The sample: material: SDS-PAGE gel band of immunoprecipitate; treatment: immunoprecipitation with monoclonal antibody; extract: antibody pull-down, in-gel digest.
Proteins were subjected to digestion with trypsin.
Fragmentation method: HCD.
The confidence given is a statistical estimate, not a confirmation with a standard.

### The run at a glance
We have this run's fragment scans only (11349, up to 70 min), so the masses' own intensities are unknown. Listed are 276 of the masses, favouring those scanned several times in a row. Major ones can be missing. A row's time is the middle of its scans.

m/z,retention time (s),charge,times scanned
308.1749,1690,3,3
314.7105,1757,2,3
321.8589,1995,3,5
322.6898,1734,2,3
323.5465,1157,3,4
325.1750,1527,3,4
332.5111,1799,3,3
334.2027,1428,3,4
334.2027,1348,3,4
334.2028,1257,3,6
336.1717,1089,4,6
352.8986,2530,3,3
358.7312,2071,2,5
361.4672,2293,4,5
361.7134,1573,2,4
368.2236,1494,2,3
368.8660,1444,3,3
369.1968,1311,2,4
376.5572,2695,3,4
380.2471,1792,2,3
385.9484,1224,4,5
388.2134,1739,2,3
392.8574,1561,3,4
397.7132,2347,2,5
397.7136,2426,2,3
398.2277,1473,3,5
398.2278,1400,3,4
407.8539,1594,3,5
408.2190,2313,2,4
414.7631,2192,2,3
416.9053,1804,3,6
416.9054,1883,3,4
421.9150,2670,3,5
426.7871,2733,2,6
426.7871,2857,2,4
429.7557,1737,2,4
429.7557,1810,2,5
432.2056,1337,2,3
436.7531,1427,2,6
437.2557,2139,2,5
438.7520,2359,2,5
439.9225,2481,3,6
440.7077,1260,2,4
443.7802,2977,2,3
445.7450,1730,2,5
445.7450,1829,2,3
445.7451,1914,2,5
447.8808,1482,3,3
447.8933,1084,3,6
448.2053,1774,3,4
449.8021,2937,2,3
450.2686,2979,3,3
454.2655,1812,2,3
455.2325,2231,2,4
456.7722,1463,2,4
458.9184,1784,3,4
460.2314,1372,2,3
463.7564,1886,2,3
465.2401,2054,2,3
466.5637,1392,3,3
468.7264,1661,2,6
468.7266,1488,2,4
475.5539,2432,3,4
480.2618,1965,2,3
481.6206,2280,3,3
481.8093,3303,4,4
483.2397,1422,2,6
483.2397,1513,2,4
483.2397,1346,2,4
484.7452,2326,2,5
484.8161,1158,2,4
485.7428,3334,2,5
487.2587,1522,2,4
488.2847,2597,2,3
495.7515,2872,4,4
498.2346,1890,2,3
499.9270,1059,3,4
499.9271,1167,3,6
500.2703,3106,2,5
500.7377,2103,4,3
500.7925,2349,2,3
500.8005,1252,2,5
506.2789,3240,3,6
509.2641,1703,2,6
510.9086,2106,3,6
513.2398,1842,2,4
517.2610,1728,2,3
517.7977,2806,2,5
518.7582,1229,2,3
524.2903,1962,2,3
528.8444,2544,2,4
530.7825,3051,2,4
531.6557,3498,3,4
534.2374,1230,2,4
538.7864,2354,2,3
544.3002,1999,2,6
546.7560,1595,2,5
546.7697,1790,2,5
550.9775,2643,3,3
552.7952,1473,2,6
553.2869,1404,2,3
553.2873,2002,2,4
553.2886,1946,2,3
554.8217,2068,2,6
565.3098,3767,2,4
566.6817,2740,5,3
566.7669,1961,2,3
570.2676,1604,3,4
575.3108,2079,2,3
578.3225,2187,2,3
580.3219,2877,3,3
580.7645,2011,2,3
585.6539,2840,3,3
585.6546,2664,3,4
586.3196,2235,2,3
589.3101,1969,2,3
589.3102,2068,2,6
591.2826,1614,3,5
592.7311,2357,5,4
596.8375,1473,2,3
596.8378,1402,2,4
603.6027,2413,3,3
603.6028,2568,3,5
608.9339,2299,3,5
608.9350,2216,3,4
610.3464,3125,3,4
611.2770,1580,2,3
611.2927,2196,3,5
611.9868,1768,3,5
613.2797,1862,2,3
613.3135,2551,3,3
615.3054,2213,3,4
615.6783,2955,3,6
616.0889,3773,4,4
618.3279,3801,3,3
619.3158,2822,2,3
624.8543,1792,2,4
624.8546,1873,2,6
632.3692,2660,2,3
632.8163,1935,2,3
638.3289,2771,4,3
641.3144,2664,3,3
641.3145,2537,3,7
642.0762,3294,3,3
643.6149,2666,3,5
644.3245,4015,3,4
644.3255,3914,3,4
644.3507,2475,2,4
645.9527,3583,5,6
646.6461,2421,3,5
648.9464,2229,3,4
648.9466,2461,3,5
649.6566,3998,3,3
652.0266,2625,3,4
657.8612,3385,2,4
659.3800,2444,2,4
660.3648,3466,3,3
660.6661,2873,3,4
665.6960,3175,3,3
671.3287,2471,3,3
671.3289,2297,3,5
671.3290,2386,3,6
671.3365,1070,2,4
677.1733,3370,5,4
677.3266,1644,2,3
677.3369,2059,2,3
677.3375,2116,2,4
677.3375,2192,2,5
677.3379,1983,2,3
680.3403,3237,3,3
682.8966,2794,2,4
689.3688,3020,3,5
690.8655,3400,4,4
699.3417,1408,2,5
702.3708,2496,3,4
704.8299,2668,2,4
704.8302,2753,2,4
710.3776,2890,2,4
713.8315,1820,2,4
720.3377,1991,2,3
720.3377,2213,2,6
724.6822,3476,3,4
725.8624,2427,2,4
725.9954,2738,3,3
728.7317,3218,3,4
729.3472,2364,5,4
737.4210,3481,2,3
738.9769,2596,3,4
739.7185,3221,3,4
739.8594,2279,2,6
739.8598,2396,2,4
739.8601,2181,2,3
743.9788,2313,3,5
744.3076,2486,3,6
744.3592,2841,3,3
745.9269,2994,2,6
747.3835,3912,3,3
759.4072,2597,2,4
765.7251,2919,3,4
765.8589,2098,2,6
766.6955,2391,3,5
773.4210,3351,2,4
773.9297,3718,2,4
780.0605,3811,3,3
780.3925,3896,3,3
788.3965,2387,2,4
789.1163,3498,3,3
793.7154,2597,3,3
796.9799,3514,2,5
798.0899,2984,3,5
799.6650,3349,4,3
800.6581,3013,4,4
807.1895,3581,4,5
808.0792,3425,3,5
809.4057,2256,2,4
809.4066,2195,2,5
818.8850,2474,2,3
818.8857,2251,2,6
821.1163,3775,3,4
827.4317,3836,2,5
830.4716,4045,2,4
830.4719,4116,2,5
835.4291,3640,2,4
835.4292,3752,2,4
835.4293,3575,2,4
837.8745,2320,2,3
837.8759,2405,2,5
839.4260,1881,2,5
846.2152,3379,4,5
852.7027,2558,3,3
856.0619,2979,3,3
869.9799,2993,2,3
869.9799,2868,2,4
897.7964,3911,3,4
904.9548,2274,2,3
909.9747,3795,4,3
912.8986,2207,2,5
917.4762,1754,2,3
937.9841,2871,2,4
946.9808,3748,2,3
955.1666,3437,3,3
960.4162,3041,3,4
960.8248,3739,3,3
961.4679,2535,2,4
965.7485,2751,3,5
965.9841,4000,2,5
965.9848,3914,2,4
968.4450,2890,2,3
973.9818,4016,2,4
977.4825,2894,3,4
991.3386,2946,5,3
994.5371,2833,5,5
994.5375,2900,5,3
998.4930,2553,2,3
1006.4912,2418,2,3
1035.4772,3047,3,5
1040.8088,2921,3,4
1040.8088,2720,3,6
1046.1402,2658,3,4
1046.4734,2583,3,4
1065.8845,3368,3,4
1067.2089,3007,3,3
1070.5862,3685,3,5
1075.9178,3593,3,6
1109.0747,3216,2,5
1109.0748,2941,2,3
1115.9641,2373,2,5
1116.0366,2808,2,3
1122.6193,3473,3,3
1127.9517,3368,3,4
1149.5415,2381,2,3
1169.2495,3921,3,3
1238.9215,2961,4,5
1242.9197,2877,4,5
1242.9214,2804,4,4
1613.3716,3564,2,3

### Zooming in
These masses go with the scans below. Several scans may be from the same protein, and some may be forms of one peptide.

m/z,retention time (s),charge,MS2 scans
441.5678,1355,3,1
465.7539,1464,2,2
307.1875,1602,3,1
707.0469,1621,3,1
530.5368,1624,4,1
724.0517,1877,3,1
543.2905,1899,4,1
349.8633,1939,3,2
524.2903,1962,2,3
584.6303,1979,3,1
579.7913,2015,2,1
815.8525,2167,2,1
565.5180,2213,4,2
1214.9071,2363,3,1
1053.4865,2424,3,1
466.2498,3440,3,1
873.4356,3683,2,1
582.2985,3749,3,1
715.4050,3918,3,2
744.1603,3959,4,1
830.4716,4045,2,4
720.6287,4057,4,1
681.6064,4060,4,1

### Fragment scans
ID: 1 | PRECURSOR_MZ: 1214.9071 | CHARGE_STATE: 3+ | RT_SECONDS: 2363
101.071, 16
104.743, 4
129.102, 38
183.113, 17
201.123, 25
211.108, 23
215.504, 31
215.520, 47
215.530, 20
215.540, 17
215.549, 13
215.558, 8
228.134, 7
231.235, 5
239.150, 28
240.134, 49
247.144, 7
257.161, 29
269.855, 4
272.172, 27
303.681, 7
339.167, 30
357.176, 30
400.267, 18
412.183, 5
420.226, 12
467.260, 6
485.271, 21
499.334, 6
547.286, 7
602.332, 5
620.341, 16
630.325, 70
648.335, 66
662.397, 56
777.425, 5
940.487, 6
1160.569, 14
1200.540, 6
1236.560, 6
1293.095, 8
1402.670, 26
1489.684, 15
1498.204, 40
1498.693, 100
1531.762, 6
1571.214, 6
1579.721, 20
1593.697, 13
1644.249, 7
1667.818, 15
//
Ranking:
1. EVQKYPNAELAWC(cam)QEEHKNQGYYDYVKPR (0.90)
Explained peaks:
272.172 y2+ +PR
400.267 y3+ +K
499.334 y4+ +V
662.397 y5+ +Y
777.425 y6+ +D
940.487 y7+ +Y
1160.569 y9+ +GY
1402.670 y11+ +NQ
1667.818 y13+ +HK
1200.540 y18++
1498.204 y24++
1579.721 y25++ +Y
357.176 b3+ +EVQ
485.271 b4+ +K
648.335 b5+ +Y
1489.684 y24-NH3++
1571.214 y25-NH3++
211.108 b2-H2O+
339.167 b3-H2O+
467.260 b4-H2O+
630.325 b5-H2O+
201.123 a2+
620.341 a5+
228.134 internal VQ
257.161 internal QK
412.183 internal PNAE
420.226 internal QKY
101.071 imm Q
1498.693 y24++ isotope

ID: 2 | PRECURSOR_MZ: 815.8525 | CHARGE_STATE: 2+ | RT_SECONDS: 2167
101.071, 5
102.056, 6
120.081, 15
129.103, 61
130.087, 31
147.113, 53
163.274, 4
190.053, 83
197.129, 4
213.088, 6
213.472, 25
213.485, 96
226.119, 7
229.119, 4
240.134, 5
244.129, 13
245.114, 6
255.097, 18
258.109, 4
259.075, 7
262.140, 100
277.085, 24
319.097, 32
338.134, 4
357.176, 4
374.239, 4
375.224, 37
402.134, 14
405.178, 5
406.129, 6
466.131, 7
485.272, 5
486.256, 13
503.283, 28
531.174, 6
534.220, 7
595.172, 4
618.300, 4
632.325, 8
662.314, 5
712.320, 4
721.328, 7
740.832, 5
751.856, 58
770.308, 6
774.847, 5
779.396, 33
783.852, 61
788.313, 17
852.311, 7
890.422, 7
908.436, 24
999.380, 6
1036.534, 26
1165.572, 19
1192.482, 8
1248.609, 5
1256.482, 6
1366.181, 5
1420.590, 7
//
Ranking:
1. (ac)-M(ox)EM(ox)EKEFEQIDK (0.99)
Explained peaks:
147.113 y1+ +K
262.140 y2+ +D
375.224 y3+ +I
503.283 y4+ +Q
632.325 y5+ +E
779.396 y6+ +F
908.436 y7+ +E
1036.534 y8+ +K
1165.572 y9+ +E
721.328 y11++ +EM(ox)
190.053 b1+ +(ac)-M(ox)
319.097 b2+ +E
466.131 b3+ +M(ox)
595.172 b4+ +E
852.311 b6+ +KE
999.380 b7+ +F
1256.482 b9+ +EQ
129.103 y1-H2O+
130.087 y1-NH3+
244.129 y2-H2O+
245.114 y2-NH3+
485.272 y4-H2O+
486.256 y4-NH3+
890.422 y7-H2O+
1248.609 y10-CH4SO+
712.320 y11-H2O++
255.097 b2-CH4SO+
402.134 b3-CH4SO+
531.174 b4-CH4SO+
788.313 b6-CH4SO+
1192.482 b9-CH4SO+
1420.590 b11-CH4SO+
783.852 parent-CH4SO++
229.119 internal ID
258.109 internal EQ
259.075 internal EM(ox)-H2O
277.085 internal EM(ox)
357.176 internal QID
405.178 internal M(ox)EK
406.129 internal EM(ox)E
534.220 internal EM(ox)EK
101.071 imm Q
102.056 imm E
120.081 imm F

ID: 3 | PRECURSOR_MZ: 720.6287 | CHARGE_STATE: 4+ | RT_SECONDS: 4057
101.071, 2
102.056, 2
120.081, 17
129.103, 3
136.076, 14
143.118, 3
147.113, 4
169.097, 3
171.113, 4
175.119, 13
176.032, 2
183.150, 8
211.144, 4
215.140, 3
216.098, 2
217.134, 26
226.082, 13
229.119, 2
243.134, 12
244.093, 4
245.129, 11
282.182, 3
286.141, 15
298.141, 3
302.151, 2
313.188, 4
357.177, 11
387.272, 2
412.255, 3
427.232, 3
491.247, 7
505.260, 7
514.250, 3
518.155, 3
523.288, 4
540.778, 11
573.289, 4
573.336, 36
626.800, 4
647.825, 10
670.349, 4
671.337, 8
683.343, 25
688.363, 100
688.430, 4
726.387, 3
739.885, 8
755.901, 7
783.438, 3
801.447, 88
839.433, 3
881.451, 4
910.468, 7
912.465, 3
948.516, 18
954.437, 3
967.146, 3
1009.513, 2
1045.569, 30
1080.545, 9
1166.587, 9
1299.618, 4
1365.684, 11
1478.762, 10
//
Ranking:
1. LGDPAEYAHLVQAIIENPFLNGEVIR selected as M+1 (0.90)
Explained peaks:
175.119 y1+ +R
387.272 y3+ +VI
573.336 y5+ +GE
171.113 b2+ +LG
286.141 b3+ +D
954.437 b9+
1166.587 b11+ +LV
647.825 b12++ +Q
1365.684 b13+ +A
683.343 b13++
1478.762 b14+ +I
739.885 b14++
670.349 y6-NH3+
783.438 y7-NH3+
143.118 a2+
298.141 internal PAE
313.188 internal QAI
357.177 internal IEN
412.255 internal LVQA
101.071 imm Q
102.056 imm E
120.081 imm F
136.076 imm Y

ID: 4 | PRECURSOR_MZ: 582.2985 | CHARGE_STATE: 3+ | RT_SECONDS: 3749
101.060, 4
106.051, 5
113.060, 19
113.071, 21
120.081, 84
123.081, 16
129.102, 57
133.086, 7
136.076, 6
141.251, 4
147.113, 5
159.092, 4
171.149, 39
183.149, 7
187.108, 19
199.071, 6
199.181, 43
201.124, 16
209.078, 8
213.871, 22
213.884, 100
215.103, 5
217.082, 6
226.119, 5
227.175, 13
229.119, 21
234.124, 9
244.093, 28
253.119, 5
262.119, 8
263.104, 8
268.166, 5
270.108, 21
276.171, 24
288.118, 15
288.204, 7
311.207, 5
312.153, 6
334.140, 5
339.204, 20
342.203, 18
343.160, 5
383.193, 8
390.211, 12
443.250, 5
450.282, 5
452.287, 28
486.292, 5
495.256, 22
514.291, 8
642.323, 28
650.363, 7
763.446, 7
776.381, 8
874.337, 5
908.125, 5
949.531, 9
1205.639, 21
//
Ranking:
1. LLDTAFDLDVFKNFS (0.99)
Explained peaks:
106.051 y1+ +S
253.119 y2+ +F
495.256 y4+ +KN
642.323 y5+ +F
227.175 b2+ +LL
342.203 b3+ +D
443.250 b4+ +T
514.291 b5+ +A
776.381 b7+ +FD
199.181 a2+
486.292 a5+
270.108 internal DTA-H2O
288.118 internal DTA
334.140 internal AFD
390.211 internal FKN
120.081 imm F

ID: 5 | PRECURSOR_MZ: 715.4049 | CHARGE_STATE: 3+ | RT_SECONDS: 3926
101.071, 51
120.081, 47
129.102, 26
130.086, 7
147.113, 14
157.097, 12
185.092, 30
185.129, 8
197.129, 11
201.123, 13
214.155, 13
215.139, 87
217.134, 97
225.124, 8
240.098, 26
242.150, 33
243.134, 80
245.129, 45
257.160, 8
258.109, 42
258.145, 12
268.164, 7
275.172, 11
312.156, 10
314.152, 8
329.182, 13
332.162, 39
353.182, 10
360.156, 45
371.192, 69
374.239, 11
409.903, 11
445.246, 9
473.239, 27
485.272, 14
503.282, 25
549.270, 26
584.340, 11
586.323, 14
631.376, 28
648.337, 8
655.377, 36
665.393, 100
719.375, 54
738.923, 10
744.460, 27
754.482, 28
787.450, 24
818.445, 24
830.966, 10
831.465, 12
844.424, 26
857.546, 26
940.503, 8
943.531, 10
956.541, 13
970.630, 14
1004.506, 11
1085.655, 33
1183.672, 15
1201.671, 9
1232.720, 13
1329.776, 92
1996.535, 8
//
Ranking:
1. IEQLSPFPFDLLLKEVQK (0.99)
Explained peaks:
147.113 y1+ +K
275.172 y2+ +Q
374.239 y3+ +V
503.282 y4+ +E
631.376 y5+ +K
744.460 y6+ +L
857.546 y7+ +L
970.630 y8+ +L
1085.655 y9+ +D
1232.720 y10+ +F
1329.776 y11+ +P
665.393 y11++
738.923 y12++ +F
787.450 y13++ +P
830.966 y14++ +S
243.134 b2+ +IE
371.192 b3+ +Q
129.102 y1-H2O+
130.086 y1-NH3+
257.160 y2-H2O+
258.145 y2-NH3+
485.272 y4-H2O+
225.124 b2-H2O+
353.182 b3-H2O+
215.139 a2+
157.097 internal SP-CO
185.092 internal SP
201.123 internal LS
214.155 internal QL-CO
217.134 internal PF-CO
240.098 internal EQ-H2O
242.150 internal QL
245.129 internal PF
258.109 internal EQ
314.152 internal SPF-H2O
329.182 internal QLS
332.162 internal SPF
360.156 internal PFD
445.246 internal LSPF
473.239 internal PFDL
586.323 internal PFDLL
101.071 imm Q
120.081 imm F
831.465 y14++ isotope

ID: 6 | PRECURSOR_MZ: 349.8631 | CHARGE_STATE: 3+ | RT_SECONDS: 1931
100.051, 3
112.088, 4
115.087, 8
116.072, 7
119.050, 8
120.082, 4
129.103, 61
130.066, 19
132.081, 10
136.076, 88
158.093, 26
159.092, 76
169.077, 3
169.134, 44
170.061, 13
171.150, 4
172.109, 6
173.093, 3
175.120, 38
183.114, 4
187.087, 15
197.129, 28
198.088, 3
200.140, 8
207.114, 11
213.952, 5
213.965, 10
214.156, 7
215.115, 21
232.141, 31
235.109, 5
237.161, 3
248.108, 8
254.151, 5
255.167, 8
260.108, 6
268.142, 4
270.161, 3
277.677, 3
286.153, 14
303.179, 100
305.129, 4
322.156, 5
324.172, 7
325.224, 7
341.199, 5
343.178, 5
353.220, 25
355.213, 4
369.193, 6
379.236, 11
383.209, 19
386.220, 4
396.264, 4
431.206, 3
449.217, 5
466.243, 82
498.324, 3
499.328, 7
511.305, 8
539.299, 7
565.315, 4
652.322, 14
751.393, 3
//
Ranking:
1. AKPVWYAGR (0.95)
Explained peaks:
175.120 y1+ +R
232.141 y2+ +G
303.179 y3+ +A
466.243 y4+ +Y
652.322 y5+ +W
751.393 y6+ +V
200.140 b2+ +AK
396.264 b4+ +PV
158.093 y1-NH3+
215.115 y2-NH3+
286.153 y3-NH3+
449.217 y4-NH3+
183.114 b2-NH3+
379.236 b4-NH3+
565.315 b5-NH3+
169.134 internal PV-CO
197.129 internal PV
207.114 internal YA-CO
235.109 internal YA
325.224 internal KPV
383.209 internal PVW
511.305 internal KPVW
112.088 imm R-NH3
136.076 imm Y
159.092 imm W

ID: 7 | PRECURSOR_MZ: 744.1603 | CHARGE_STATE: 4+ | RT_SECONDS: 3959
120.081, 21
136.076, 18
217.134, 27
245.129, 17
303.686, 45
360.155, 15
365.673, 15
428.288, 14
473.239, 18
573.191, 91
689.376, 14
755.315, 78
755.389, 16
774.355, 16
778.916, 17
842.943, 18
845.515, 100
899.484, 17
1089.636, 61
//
Ranking:
1. ARDM(ox)VGQVAITRIEQLSPFPFDLLLK (0.60)
Explained peaks:
845.515 y7+
1089.636 y9+ +PF
774.355 b7+
778.916 b14++
842.943 b15++ +Q
899.484 b16++ +L
217.134 internal PF-CO
245.129 internal PF
360.155 internal PFD
473.239 internal PFDL
120.081 imm F

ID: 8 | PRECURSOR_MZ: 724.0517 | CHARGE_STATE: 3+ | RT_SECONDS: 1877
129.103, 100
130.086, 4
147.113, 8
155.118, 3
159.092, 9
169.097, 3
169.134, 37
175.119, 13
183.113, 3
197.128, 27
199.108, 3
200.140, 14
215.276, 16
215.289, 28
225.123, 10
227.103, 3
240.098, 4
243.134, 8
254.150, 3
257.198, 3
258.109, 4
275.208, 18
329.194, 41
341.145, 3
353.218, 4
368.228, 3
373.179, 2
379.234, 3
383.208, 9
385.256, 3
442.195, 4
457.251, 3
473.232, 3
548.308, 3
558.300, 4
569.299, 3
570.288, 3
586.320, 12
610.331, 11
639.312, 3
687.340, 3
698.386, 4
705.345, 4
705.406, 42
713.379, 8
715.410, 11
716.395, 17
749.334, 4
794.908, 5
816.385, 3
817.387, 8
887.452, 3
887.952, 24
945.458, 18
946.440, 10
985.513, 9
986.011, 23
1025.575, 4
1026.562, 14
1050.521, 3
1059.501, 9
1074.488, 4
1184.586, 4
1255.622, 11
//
Ranking:
1. AKPVWYAGRDPAAAPATGN(deam)KK (0.90)
Explained peaks:
147.113 y1+ +K
275.208 y2+ +K
548.308 y5+ +TGN(deam)
716.395 y7+ +PA
1026.562 y11+
713.379 y15++
794.908 y16++ +Y
887.952 y17++ +W
986.011 y19++ +PV
200.140 b2+ +AK
129.103 y1-H2O+
130.086 y1-NH3+
257.198 y2-H2O+
698.386 y7-H2O+
183.113 b2-NH3+
379.234 b4-NH3+
383.208 internal PVW
442.195 internal PATGN(deam)
570.288 internal PATGN(deam)K
159.092 imm W

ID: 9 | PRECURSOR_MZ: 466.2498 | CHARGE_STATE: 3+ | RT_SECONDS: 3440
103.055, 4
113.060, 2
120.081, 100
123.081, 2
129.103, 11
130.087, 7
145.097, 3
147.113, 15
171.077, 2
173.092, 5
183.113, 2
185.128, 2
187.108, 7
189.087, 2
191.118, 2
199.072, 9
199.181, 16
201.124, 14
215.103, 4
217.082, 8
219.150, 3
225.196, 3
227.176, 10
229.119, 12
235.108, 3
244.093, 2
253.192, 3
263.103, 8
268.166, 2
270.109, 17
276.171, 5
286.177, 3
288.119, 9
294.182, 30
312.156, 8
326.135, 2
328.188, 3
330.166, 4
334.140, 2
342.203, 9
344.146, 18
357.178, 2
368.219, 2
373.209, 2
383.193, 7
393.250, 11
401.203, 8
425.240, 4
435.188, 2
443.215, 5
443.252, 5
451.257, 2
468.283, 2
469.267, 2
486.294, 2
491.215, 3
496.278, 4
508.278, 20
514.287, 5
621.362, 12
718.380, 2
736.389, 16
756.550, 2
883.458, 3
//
Compared with scan 4, the neutral mass is about 348.15 Da lighter. Recurring here: scan 4's b2+, b3+, b4+ and b5+. Shifted by that mass: scan 4's y4+ to 147.113 (y1+ here), y5+ to 294.182 (y2+ here).
Ranking:
1. LLDTAFDLDVFK (0.99)
Explained peaks:
147.113 y1+ +K
294.182 y2+ +F
393.250 y3+ +V
508.278 y4+ +D
621.362 y5+ +L
736.389 y6+ +D
883.458 y7+ +F
227.176 b2+ +LL
342.203 b3+ +D
443.252 b4+ +T
514.287 b5+ +A
129.103 y1-H2O+
130.087 y1-NH3+
276.171 y2-H2O+
718.380 y6-H2O+
425.240 b4-H2O+
496.278 b5-H2O+
199.181 a2+
486.294 a5+
145.097 internal TA-CO
173.092 internal TA
187.108 internal DV-CO
189.087 internal DT-CO
199.072 internal DT-H2O
201.124 internal LD-CO
215.103 internal DV
217.082 internal DT
229.119 internal LD
235.108 internal FD-CO
263.103 internal FD
270.109 internal DTA-H2O
288.119 internal DTA
312.156 internal LDT-H2O
328.188 internal LDV
330.166 internal LDT
334.140 internal AFD
344.146 internal DLD
401.203 internal LDTA
435.188 internal DTAF
443.215 internal DLDV
491.215 internal FDLD
120.081 imm F

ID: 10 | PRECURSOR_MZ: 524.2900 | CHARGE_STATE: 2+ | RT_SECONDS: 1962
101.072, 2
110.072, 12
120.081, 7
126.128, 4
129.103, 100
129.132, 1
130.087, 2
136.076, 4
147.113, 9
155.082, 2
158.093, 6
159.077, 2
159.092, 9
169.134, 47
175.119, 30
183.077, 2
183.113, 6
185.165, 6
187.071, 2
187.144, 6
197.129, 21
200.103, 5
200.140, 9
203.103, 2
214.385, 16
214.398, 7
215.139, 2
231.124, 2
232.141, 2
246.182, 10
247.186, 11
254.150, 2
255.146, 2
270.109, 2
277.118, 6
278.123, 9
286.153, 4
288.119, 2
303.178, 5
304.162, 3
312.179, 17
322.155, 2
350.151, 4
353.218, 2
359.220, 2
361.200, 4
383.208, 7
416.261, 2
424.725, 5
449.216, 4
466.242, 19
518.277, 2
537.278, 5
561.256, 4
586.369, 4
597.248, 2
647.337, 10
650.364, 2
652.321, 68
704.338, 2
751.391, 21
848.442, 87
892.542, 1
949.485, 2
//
The same neutral mass as scan 6, at another charge. Recurring here: scan 6's b2+, y1+, y2+, y3+, y4+, y5+ and y6+.
Ranking:
1. AKPVWYAGR (0.99)
Explained peaks:
175.119 y1+ +R
232.141 y2+ +G
303.178 y3+ +A
466.242 y4+ +Y
652.321 y5+ +W
751.391 y6+ +V
848.442 y7+ +P
424.725 y7++
200.140 b2+ +AK
158.093 y1-NH3+
286.153 y3-NH3+
449.216 y4-NH3+
183.113 b2-NH3+
169.134 internal PV-CO
197.129 internal PV
322.155 internal WY-CO
350.151 internal WY
383.208 internal PVW
136.076 imm Y
159.092 imm W

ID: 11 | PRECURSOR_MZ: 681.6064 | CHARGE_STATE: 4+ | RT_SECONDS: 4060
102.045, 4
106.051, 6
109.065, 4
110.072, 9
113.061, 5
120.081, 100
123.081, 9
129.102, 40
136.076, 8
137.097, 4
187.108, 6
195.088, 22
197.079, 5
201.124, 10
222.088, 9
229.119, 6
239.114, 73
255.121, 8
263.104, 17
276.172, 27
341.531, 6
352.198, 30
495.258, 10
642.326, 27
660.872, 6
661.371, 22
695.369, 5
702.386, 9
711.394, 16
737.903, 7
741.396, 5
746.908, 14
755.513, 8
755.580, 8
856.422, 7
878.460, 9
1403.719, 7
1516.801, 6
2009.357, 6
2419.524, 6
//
Against scan 4, this peptide measures about 978.52 Da heavier. Recurring here: that scan's y1+, y4+ and y5+.
Ranking:
1. THLTELQRLLDTAFDLDVFKNFS (0.99)
Explained peaks:
106.051 y1+ +S
495.258 y4+ +KNF
642.326 y5+ +F
741.396 y6+ +V
856.422 y7+ +D
239.114 b2+ +TH
352.198 b3+ +L
695.369 b6+ +TEL
660.872 b11++
711.394 b12++ +T
746.908 b13++ +A
702.386 b12-H2O++
737.903 b13-H2O++
201.124 internal LD-CO
229.119 internal LD
263.104 internal FD
276.172 internal FK
110.072 imm H
120.081 imm F

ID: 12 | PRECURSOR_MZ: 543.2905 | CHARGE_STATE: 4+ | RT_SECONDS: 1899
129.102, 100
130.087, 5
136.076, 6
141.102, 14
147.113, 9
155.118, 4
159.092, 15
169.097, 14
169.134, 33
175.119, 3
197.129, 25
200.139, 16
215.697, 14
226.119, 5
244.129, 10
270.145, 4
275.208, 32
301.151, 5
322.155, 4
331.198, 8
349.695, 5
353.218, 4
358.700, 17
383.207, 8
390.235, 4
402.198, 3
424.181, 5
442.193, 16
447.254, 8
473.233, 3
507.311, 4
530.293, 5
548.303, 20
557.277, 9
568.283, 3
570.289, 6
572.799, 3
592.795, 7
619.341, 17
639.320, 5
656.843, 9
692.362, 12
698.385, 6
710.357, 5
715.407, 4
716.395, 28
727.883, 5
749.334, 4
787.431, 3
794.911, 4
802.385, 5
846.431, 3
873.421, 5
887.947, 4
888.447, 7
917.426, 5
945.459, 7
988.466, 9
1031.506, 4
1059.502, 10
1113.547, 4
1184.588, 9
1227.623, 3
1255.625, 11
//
Same neutral mass as scan 8, at another charge and at about the same time. Recurring here: scan 8's b2+, y1+, y2+, y5+, y7+, y16++ and y17++.
Ranking:
1. AKPVWYAGRDPAAAPATGN(deam)KK (0.98)
Explained peaks:
147.113 y1+ +K
275.208 y2+ +K
390.235 y3+ +N(deam)
447.254 y4+ +G
548.303 y5+ +T
619.341 y6+ +A
716.395 y7+ +P
358.700 y7++
787.431 y8+ +A
794.911 y16++
887.947 y17++ +W
200.139 b2+ +AK
572.799 b10++
656.843 b12++ +PA
692.362 b13++ +A
727.883 b14++ +A
129.102 y1-H2O+
130.087 y1-NH3+
530.293 y5-H2O+
698.385 y7-H2O+
349.695 y7-H2O++
270.145 internal PAT
301.151 internal GN(deam)K
383.207 internal PVW
402.198 internal TGN(deam)K
442.193 internal PATGN(deam)
570.289 internal PATGN(deam)K
136.076 imm Y
159.092 imm W
888.447 y17++ isotope

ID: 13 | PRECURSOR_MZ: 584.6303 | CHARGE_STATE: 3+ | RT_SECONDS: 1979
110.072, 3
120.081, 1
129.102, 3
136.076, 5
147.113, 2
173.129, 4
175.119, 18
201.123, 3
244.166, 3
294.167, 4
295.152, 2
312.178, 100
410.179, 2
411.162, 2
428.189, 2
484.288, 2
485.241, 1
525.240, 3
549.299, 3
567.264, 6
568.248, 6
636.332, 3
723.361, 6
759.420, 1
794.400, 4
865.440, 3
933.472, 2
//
Ranking:
1. VTVGDAATTAAASSSSVTR (0.90)
Explained peaks:
175.119 y1+ +R
549.299 y5+
636.332 y6+ +S
723.361 y7+ +S
794.400 y8+ +A
865.440 y9+ +A
201.123 b2+ +VT
173.129 a2+

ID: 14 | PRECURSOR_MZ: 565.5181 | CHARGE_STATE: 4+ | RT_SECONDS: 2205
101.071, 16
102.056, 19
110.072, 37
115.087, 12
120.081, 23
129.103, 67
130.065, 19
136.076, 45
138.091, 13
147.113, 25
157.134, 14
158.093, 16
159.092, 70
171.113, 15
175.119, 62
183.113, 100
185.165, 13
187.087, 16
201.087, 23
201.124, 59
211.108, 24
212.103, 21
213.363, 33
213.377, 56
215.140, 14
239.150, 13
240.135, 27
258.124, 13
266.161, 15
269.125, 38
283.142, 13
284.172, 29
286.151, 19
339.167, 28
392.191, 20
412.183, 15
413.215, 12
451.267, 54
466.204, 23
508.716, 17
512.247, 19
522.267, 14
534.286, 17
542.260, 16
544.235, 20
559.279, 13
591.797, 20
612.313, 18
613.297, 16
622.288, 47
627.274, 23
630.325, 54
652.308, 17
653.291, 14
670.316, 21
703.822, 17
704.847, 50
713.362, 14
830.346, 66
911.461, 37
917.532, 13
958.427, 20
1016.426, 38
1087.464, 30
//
Ranking:
1. EVQKYPNAELAWC(cam)QEEHK (0.90)
Explained peaks:
147.113 y1+ +K
284.172 y2+ +H
413.215 y3+ +E
542.260 y4+ +E
670.316 y5+ +Q
830.346 y6+ +C(cam)
1016.426 y7+ +W
508.716 y7++
1087.464 y8+ +A
544.235 y8++
129.103 y1-H2O+
266.161 y2-H2O+
652.308 y5-H2O+
653.291 y5-NH3+
211.108 b2-H2O+
339.167 b3-H2O+
630.325 b5-H2O+
102.056 a1+
201.124 a2+
283.142 internal PNA
412.183 internal PNAE
101.071 imm Q
110.072 imm H
136.076 imm Y
159.092 imm W

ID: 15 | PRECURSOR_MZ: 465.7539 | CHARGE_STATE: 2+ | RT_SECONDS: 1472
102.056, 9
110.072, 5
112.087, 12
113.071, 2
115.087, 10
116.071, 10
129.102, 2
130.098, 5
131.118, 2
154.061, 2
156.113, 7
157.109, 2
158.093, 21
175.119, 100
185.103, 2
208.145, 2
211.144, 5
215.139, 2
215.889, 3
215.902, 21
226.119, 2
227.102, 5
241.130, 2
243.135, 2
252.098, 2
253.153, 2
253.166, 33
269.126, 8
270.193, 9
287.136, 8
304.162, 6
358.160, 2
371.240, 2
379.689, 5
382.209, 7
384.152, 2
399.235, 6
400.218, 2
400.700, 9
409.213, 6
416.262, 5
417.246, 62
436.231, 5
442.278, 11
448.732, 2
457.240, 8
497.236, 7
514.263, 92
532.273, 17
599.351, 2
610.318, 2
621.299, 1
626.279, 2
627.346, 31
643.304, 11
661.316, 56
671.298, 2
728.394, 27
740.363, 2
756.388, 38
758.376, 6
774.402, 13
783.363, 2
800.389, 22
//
Ranking:
1. LREDLER (0.90)
Explained peaks:
175.119 y1+ +R
304.162 y2+ +E
417.246 y3+ +L
532.273 y4+ +D
661.316 y5+ +E
409.213 y6++ +R
270.193 b2+ +LR
399.235 b3+ +E
514.263 b4+ +D
627.346 b5+ +L
756.388 b6+ +E
157.109 y1-H2O+
158.093 y1-NH3+
287.136 y2-NH3+
400.218 y3-NH3+
643.304 y5-H2O+
800.389 y6-NH3+
400.700 y6-NH3++
253.166 b2-NH3+
382.209 b3-NH3+
497.236 b4-NH3+
610.318 b5-NH3+
371.240 a3+
599.351 a5+
728.394 a6+
457.240 parent-NH3++
215.139 internal LE-CO
243.135 internal LE
358.160 internal EDL
102.056 imm E
112.087 imm R-NH3

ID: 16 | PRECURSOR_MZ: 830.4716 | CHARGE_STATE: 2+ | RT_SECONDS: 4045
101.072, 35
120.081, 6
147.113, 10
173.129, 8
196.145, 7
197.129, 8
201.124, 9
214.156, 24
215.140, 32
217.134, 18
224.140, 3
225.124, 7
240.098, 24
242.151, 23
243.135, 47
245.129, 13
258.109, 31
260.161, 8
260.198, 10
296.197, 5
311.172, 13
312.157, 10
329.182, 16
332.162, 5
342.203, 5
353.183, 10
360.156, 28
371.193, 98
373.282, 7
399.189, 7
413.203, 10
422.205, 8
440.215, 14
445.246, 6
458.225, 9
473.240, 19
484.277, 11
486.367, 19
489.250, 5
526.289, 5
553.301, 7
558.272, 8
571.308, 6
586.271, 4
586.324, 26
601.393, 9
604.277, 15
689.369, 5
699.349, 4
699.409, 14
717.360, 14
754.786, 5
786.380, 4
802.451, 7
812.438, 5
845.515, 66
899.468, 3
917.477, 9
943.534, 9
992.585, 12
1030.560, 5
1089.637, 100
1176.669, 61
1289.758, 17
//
Relative to scan 5, this peptide measures about 484.26 Da lighter. Recurring here: that scan's b2+, b3+ and y1+. Shifted by that mass: scan 5's y6+ to 260.198 (y2+ here), y7+ to 373.282 (y3+ here), y8+ to 486.367 (y4+ here), y9+ to 601.393 (y5+ here), y11+ to 845.515 (y7+ here).
Ranking:
1. IEQLSPFPFDLLLK (0.99)
Explained peaks:
147.113 y1+ +K
260.198 y2+ +L
373.282 y3+ +L
486.367 y4+ +L
601.393 y5+ +D
845.515 y7+ +PF
992.585 y8+ +F
1089.637 y9+ +P
1176.669 y10+ +S
1289.758 y11+ +L
243.135 b2+ +IE
371.193 b3+ +Q
484.277 b4+ +L
571.308 b5+ +S
225.124 b2-H2O+
353.183 b3-H2O+
553.301 b5-H2O+
215.140 a2+
173.129 internal LS-CO
201.124 internal LS
214.156 internal QL-CO
217.134 internal PF-CO
240.098 internal EQ-H2O
242.151 internal QL
245.129 internal PF
258.109 internal EQ
311.172 internal QLS-H2O
329.182 internal QLS
332.162 internal SPF
342.203 internal DLL
360.156 internal PFD
445.246 internal LSPF
458.225 internal EQLS
473.240 internal PFDL
489.250 internal PFPF
586.324 internal PFDLL
604.277 internal PFPFD
699.409 internal PFDLLL
717.360 internal PFPFDL
101.072 imm Q
120.081 imm F

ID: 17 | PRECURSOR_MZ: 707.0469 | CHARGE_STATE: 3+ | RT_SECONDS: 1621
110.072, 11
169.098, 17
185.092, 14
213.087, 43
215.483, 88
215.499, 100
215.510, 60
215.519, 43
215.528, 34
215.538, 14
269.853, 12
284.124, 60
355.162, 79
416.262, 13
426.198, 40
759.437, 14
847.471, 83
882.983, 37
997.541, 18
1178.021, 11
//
Ranking:
1. DPAAAPATGNKKTHLTELQR (0.90)
Explained peaks:
416.262 y3+ +LQR
759.437 y6+ +LTE
997.541 y8+ +TH
847.471 y15++
882.983 y16++ +A
213.087 b2+ +DP
284.124 b3+ +A
355.162 b4+ +A
426.198 b5+ +A
185.092 a2+
169.098 internal PA
110.072 imm H

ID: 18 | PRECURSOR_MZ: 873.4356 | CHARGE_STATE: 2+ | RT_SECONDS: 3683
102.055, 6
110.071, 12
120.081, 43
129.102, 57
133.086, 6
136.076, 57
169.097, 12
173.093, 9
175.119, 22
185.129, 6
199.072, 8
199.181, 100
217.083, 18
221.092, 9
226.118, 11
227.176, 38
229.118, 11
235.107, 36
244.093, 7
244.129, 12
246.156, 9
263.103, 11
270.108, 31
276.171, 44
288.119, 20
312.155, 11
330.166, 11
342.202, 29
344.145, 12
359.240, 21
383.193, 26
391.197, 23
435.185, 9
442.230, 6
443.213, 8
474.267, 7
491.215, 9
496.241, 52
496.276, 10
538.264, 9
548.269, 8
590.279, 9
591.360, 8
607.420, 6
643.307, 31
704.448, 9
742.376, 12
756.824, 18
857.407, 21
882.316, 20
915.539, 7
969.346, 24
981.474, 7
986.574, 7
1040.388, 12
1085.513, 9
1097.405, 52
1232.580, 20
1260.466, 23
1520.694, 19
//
Relative to scan 4, this peptide measures about 0.98 Da heavier. Shared peaks include scan 4's b2+ and b3+. Moved by the same mass: scan 4's y4+ to 496.241, y5+ to 643.307.
Ranking:
1. LLDTAFDLDVFKN(deam)FS (0.98)
Explained peaks:
496.241 y4+
643.307 y5+ +F
742.376 y6+ +V
857.407 y7+ +D
1085.513 y9+ +DL
1232.580 y10+ +F
227.176 b2+ +LL
342.202 b3+ +D
235.107 y2-H2O+
496.276 b5-H2O+
199.181 a2+
270.108 internal DTA-H2O
288.119 internal DTA
312.155 internal LDT-H2O
330.166 internal LDT
344.145 internal DLD
391.197 internal FKN(deam)
435.185 internal DTAF
443.213 internal DLDV
491.215 internal FDLD
538.264 internal FKN(deam)F
120.081 imm F

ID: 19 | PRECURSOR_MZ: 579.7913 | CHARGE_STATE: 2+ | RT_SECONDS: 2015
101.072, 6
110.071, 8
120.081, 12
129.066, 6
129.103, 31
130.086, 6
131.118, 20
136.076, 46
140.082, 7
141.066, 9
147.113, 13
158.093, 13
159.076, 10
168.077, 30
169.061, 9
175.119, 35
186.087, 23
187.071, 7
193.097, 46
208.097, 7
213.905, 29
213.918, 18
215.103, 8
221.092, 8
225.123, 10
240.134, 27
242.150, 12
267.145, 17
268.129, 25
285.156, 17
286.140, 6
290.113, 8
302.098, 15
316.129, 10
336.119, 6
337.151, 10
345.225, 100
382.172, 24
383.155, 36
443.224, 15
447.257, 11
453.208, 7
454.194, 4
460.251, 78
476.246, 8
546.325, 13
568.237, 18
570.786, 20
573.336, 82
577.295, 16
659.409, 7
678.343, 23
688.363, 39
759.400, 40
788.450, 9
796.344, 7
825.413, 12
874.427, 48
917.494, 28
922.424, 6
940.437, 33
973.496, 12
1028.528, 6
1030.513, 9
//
Ranking:
1. GQVDGLADDIR (0.60)
2. QGVDGLADDIR (0.30)
Explained peaks (best match):
175.119 y1+ +R
759.400 y7+
874.427 y8+ +D
973.496 y9+ +V
186.087 b2+ +GQ
285.156 b3+ +V
168.077 b2-H2O+
169.061 b2-NH3+
267.145 b3-H2O+
268.129 b3-NH3+
382.172 b4-H2O+
383.155 b4-NH3+
158.093 a2+
570.786 parent-H2O++
286.140 internal DGL
302.098 internal ADD
101.072 imm Q
Another precursor seems to contribute: LQEEIVNSVK (2+), giving y1+ 147.113, b2+ 242.150, y4+ 447.257, y5+ 546.325, y6+ 659.409, y7+ 788.450, y8+ 917.494

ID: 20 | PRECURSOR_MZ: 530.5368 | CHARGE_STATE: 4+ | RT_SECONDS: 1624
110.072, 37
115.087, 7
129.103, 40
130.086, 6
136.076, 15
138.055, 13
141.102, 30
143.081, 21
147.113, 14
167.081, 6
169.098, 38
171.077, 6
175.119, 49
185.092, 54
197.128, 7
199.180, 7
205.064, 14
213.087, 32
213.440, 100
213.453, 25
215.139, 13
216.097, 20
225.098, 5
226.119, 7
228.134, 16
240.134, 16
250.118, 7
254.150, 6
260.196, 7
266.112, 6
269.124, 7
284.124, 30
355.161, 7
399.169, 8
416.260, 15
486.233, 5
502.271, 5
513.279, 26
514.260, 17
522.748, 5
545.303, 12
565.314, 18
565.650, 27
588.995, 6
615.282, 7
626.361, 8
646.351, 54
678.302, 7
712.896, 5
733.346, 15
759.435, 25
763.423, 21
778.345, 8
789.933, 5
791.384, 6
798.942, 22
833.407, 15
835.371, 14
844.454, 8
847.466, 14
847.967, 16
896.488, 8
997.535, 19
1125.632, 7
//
Same neutral mass as scan 17, in a different charge state and at about the same time. Recurring here: that scan's b2+, b3+, b4+, y3+, y6+, y8+ and y15++.
Ranking:
1. DPAAAPATGNKKTHLTELQR (0.99)
Explained peaks:
175.119 y1+ +R
416.260 y3+ +LQ
545.303 y4+ +E
646.351 y5+ +T
759.435 y6+ +L
896.488 y7+ +H
997.535 y8+ +T
1125.632 y9+ +K
712.896 y12++ +GNK
763.423 y13++ +T
798.942 y14++ +A
847.466 y15++ +P
565.314 y15+++
588.995 y16+++ +A
213.087 b2+ +DP
284.124 b3+ +A
355.161 b4+ +A
789.933 y14-H2O++
266.112 b3-H2O+
185.092 a2+
115.087 internal AA-CO
141.102 internal PA-CO
143.081 internal AA
169.098 internal PA
197.128 internal LT-H2O
215.139 internal LT
240.134 internal PAA
110.072 imm H
565.650 y15+++ isotope
847.967 y15++ isotope

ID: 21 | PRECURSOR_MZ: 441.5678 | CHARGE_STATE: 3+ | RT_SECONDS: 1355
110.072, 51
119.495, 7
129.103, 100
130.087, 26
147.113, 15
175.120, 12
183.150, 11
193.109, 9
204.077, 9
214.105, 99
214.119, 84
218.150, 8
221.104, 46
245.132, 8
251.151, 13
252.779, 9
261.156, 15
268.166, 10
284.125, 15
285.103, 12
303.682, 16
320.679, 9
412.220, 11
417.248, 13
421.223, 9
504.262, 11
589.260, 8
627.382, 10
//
Ranking:
1. M(ox)HPGEKPLGVNK (0.90)
Explained peaks:
147.113 y1+ +K
261.156 y2+ +N
417.248 y4+ +GV
627.382 y6+ +PL
285.103 b2+ +M(ox)H
129.103 y1-H2O+
130.087 y1-NH3+
221.104 b2-CH4SO+
268.166 internal PLG
284.125 internal PGE
412.220 internal PGEK
110.072 imm H

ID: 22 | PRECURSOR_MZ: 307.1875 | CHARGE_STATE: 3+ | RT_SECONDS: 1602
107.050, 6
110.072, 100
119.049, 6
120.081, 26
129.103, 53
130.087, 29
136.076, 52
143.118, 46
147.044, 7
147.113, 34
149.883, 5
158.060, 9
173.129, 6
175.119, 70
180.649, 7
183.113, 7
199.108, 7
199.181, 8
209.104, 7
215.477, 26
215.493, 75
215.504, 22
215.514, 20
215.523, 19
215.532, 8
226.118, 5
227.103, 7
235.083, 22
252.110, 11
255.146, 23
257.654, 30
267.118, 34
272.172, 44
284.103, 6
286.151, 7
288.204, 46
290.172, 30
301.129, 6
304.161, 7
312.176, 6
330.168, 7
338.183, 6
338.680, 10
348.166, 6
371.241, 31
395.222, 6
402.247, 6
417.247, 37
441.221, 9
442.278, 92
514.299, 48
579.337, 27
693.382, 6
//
Ranking:
1. LLNHAVPR (0.99)
Explained peaks:
175.119 y1+ +R
272.172 y2+ +P
371.241 y3+ +V
442.278 y4+ +A
579.337 y5+ +H
290.172 y5++
693.382 y6+ +N
255.146 y2-NH3+
338.680 y6-NH3++
395.222 y7-NH3++
199.181 a2+
110.072 imm H

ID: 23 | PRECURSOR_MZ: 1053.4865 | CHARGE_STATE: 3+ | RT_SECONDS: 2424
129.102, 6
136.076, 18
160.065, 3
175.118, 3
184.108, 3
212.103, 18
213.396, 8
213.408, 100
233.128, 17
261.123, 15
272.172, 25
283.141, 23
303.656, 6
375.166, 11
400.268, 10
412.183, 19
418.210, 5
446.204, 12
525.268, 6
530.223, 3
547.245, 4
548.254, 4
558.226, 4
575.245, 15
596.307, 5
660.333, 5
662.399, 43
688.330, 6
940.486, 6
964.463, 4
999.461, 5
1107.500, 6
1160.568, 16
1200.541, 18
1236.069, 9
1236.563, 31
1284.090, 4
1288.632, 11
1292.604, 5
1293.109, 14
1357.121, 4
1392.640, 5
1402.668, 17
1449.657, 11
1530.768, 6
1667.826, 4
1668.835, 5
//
Relative to scan 1, the neutral mass is about 484.26 Da lighter. Recurring here: that scan's y2+, y3+, y5+, y7+, y9+, y11+, y13+ and y18++.
Ranking:
1. YPNAELAWC(cam)QEEHKNQGYYDYVKPR (0.99)
Explained peaks:
175.118 y1+ +R
272.172 y2+ +P
400.268 y3+ +K
662.399 y5+ +YV
940.486 y7+ +YD
1160.568 y9+ +GY
1288.632 y10+ +Q
1402.668 y11+ +N
1530.768 y12+ +K
1667.826 y13+ +H
1107.500 y17++
1200.541 y18++ +W
1236.069 y19++ +A
1292.604 y20++ +L
1357.121 y21++ +E
1392.640 y22++ +A
1449.657 y23++ +N
261.123 b2+ +YP
375.166 b3+ +N
446.204 b4+ +A
575.245 b5+ +E
688.330 b6+ +L
1284.090 y20-NH3++
558.226 b5-NH3+
233.128 a2+
418.210 a4+
660.333 a6+
184.108 internal PN-CO
212.103 internal PN
283.141 internal PNA
412.183 internal PNAE
525.268 internal PNAEL
596.307 internal PNAELA
136.076 imm Y
1293.109 y20++ isotope
1668.835 y13+ isotope

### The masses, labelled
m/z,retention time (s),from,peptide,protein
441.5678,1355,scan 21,M(ox)HPGEKPLGVNK,ZBTB21
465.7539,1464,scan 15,LREDLER,RPS18 (or a close relative)
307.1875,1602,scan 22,LLNHAVPR,ALKBH1
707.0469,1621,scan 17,DPAAAPATGNKKTHLTELQR,OGDH
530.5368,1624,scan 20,DPAAAPATGNKKTHLTELQR,OGDH
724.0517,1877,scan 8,AKPVWYAGRDPAAAPATGN(deam)KK,OGDH
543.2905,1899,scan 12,AKPVWYAGRDPAAAPATGN(deam)KK,OGDH
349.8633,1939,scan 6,AKPVWYAGR,OGDH
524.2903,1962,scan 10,AKPVWYAGR,OGDH
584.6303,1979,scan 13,VTVGDAATTAAASSSSVTR,ZBTB21
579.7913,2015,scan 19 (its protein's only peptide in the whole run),GQVDGLADDIR (uncertain),"Retrotransposon gag protein (A0A1P8YYK2), if the peptide is right (rests on one peptide)"
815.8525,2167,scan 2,(ac)-M(ox)EM(ox)EKEFEQIDK,PTPN1
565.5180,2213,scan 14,EVQKYPNAELAWC(cam)QEEHK,OGDH
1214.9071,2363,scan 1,EVQKYPNAELAWC(cam)QEEHKNQGYYDYVKPR,OGDH
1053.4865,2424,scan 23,YPNAELAWC(cam)QEEHKNQGYYDYVKPR,OGDH
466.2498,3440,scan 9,LLDTAFDLDVFK,OGDH
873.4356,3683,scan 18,LLDTAFDLDVFKN(deam)FS,OGDH
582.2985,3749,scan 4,LLDTAFDLDVFKNFS,OGDH
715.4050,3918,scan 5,IEQLSPFPFDLLLKEVQK,OGDH
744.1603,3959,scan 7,ARDM(ox)VGQVAITRIEQLSPFPFDLLLK (uncertain),"OGDH, if the peptide is right"
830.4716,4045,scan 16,IEQLSPFPFDLLLK,OGDH
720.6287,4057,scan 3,LGDPAEYAHLVQAIIENPFLNGEVIR selected as M+1,HSD17B10
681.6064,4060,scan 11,THLTELQRLLDTAFDLDVFKNFS,OGDH

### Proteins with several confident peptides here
- Scans 1, 4, 5, 6, 8, 9, 10, 11, 12, 14, 16, 17, 18, 20 and 23: 11 peptides of 2-oxoglutarate dehydrogenase complex component E1 (OGDH, Q02218, Homo sapiens). These scans cover residues 930-972 and 980-1023 of its 1023 residues. Scan 7 may belong here too.
- Scans 13 and 21: 2 peptides of Zinc finger and BTB domain-containing protein 21 (ZBTB21, Q9ULJ3, Homo sapiens). These scans cover residues 446-464 and 691-702 of its 1066 residues.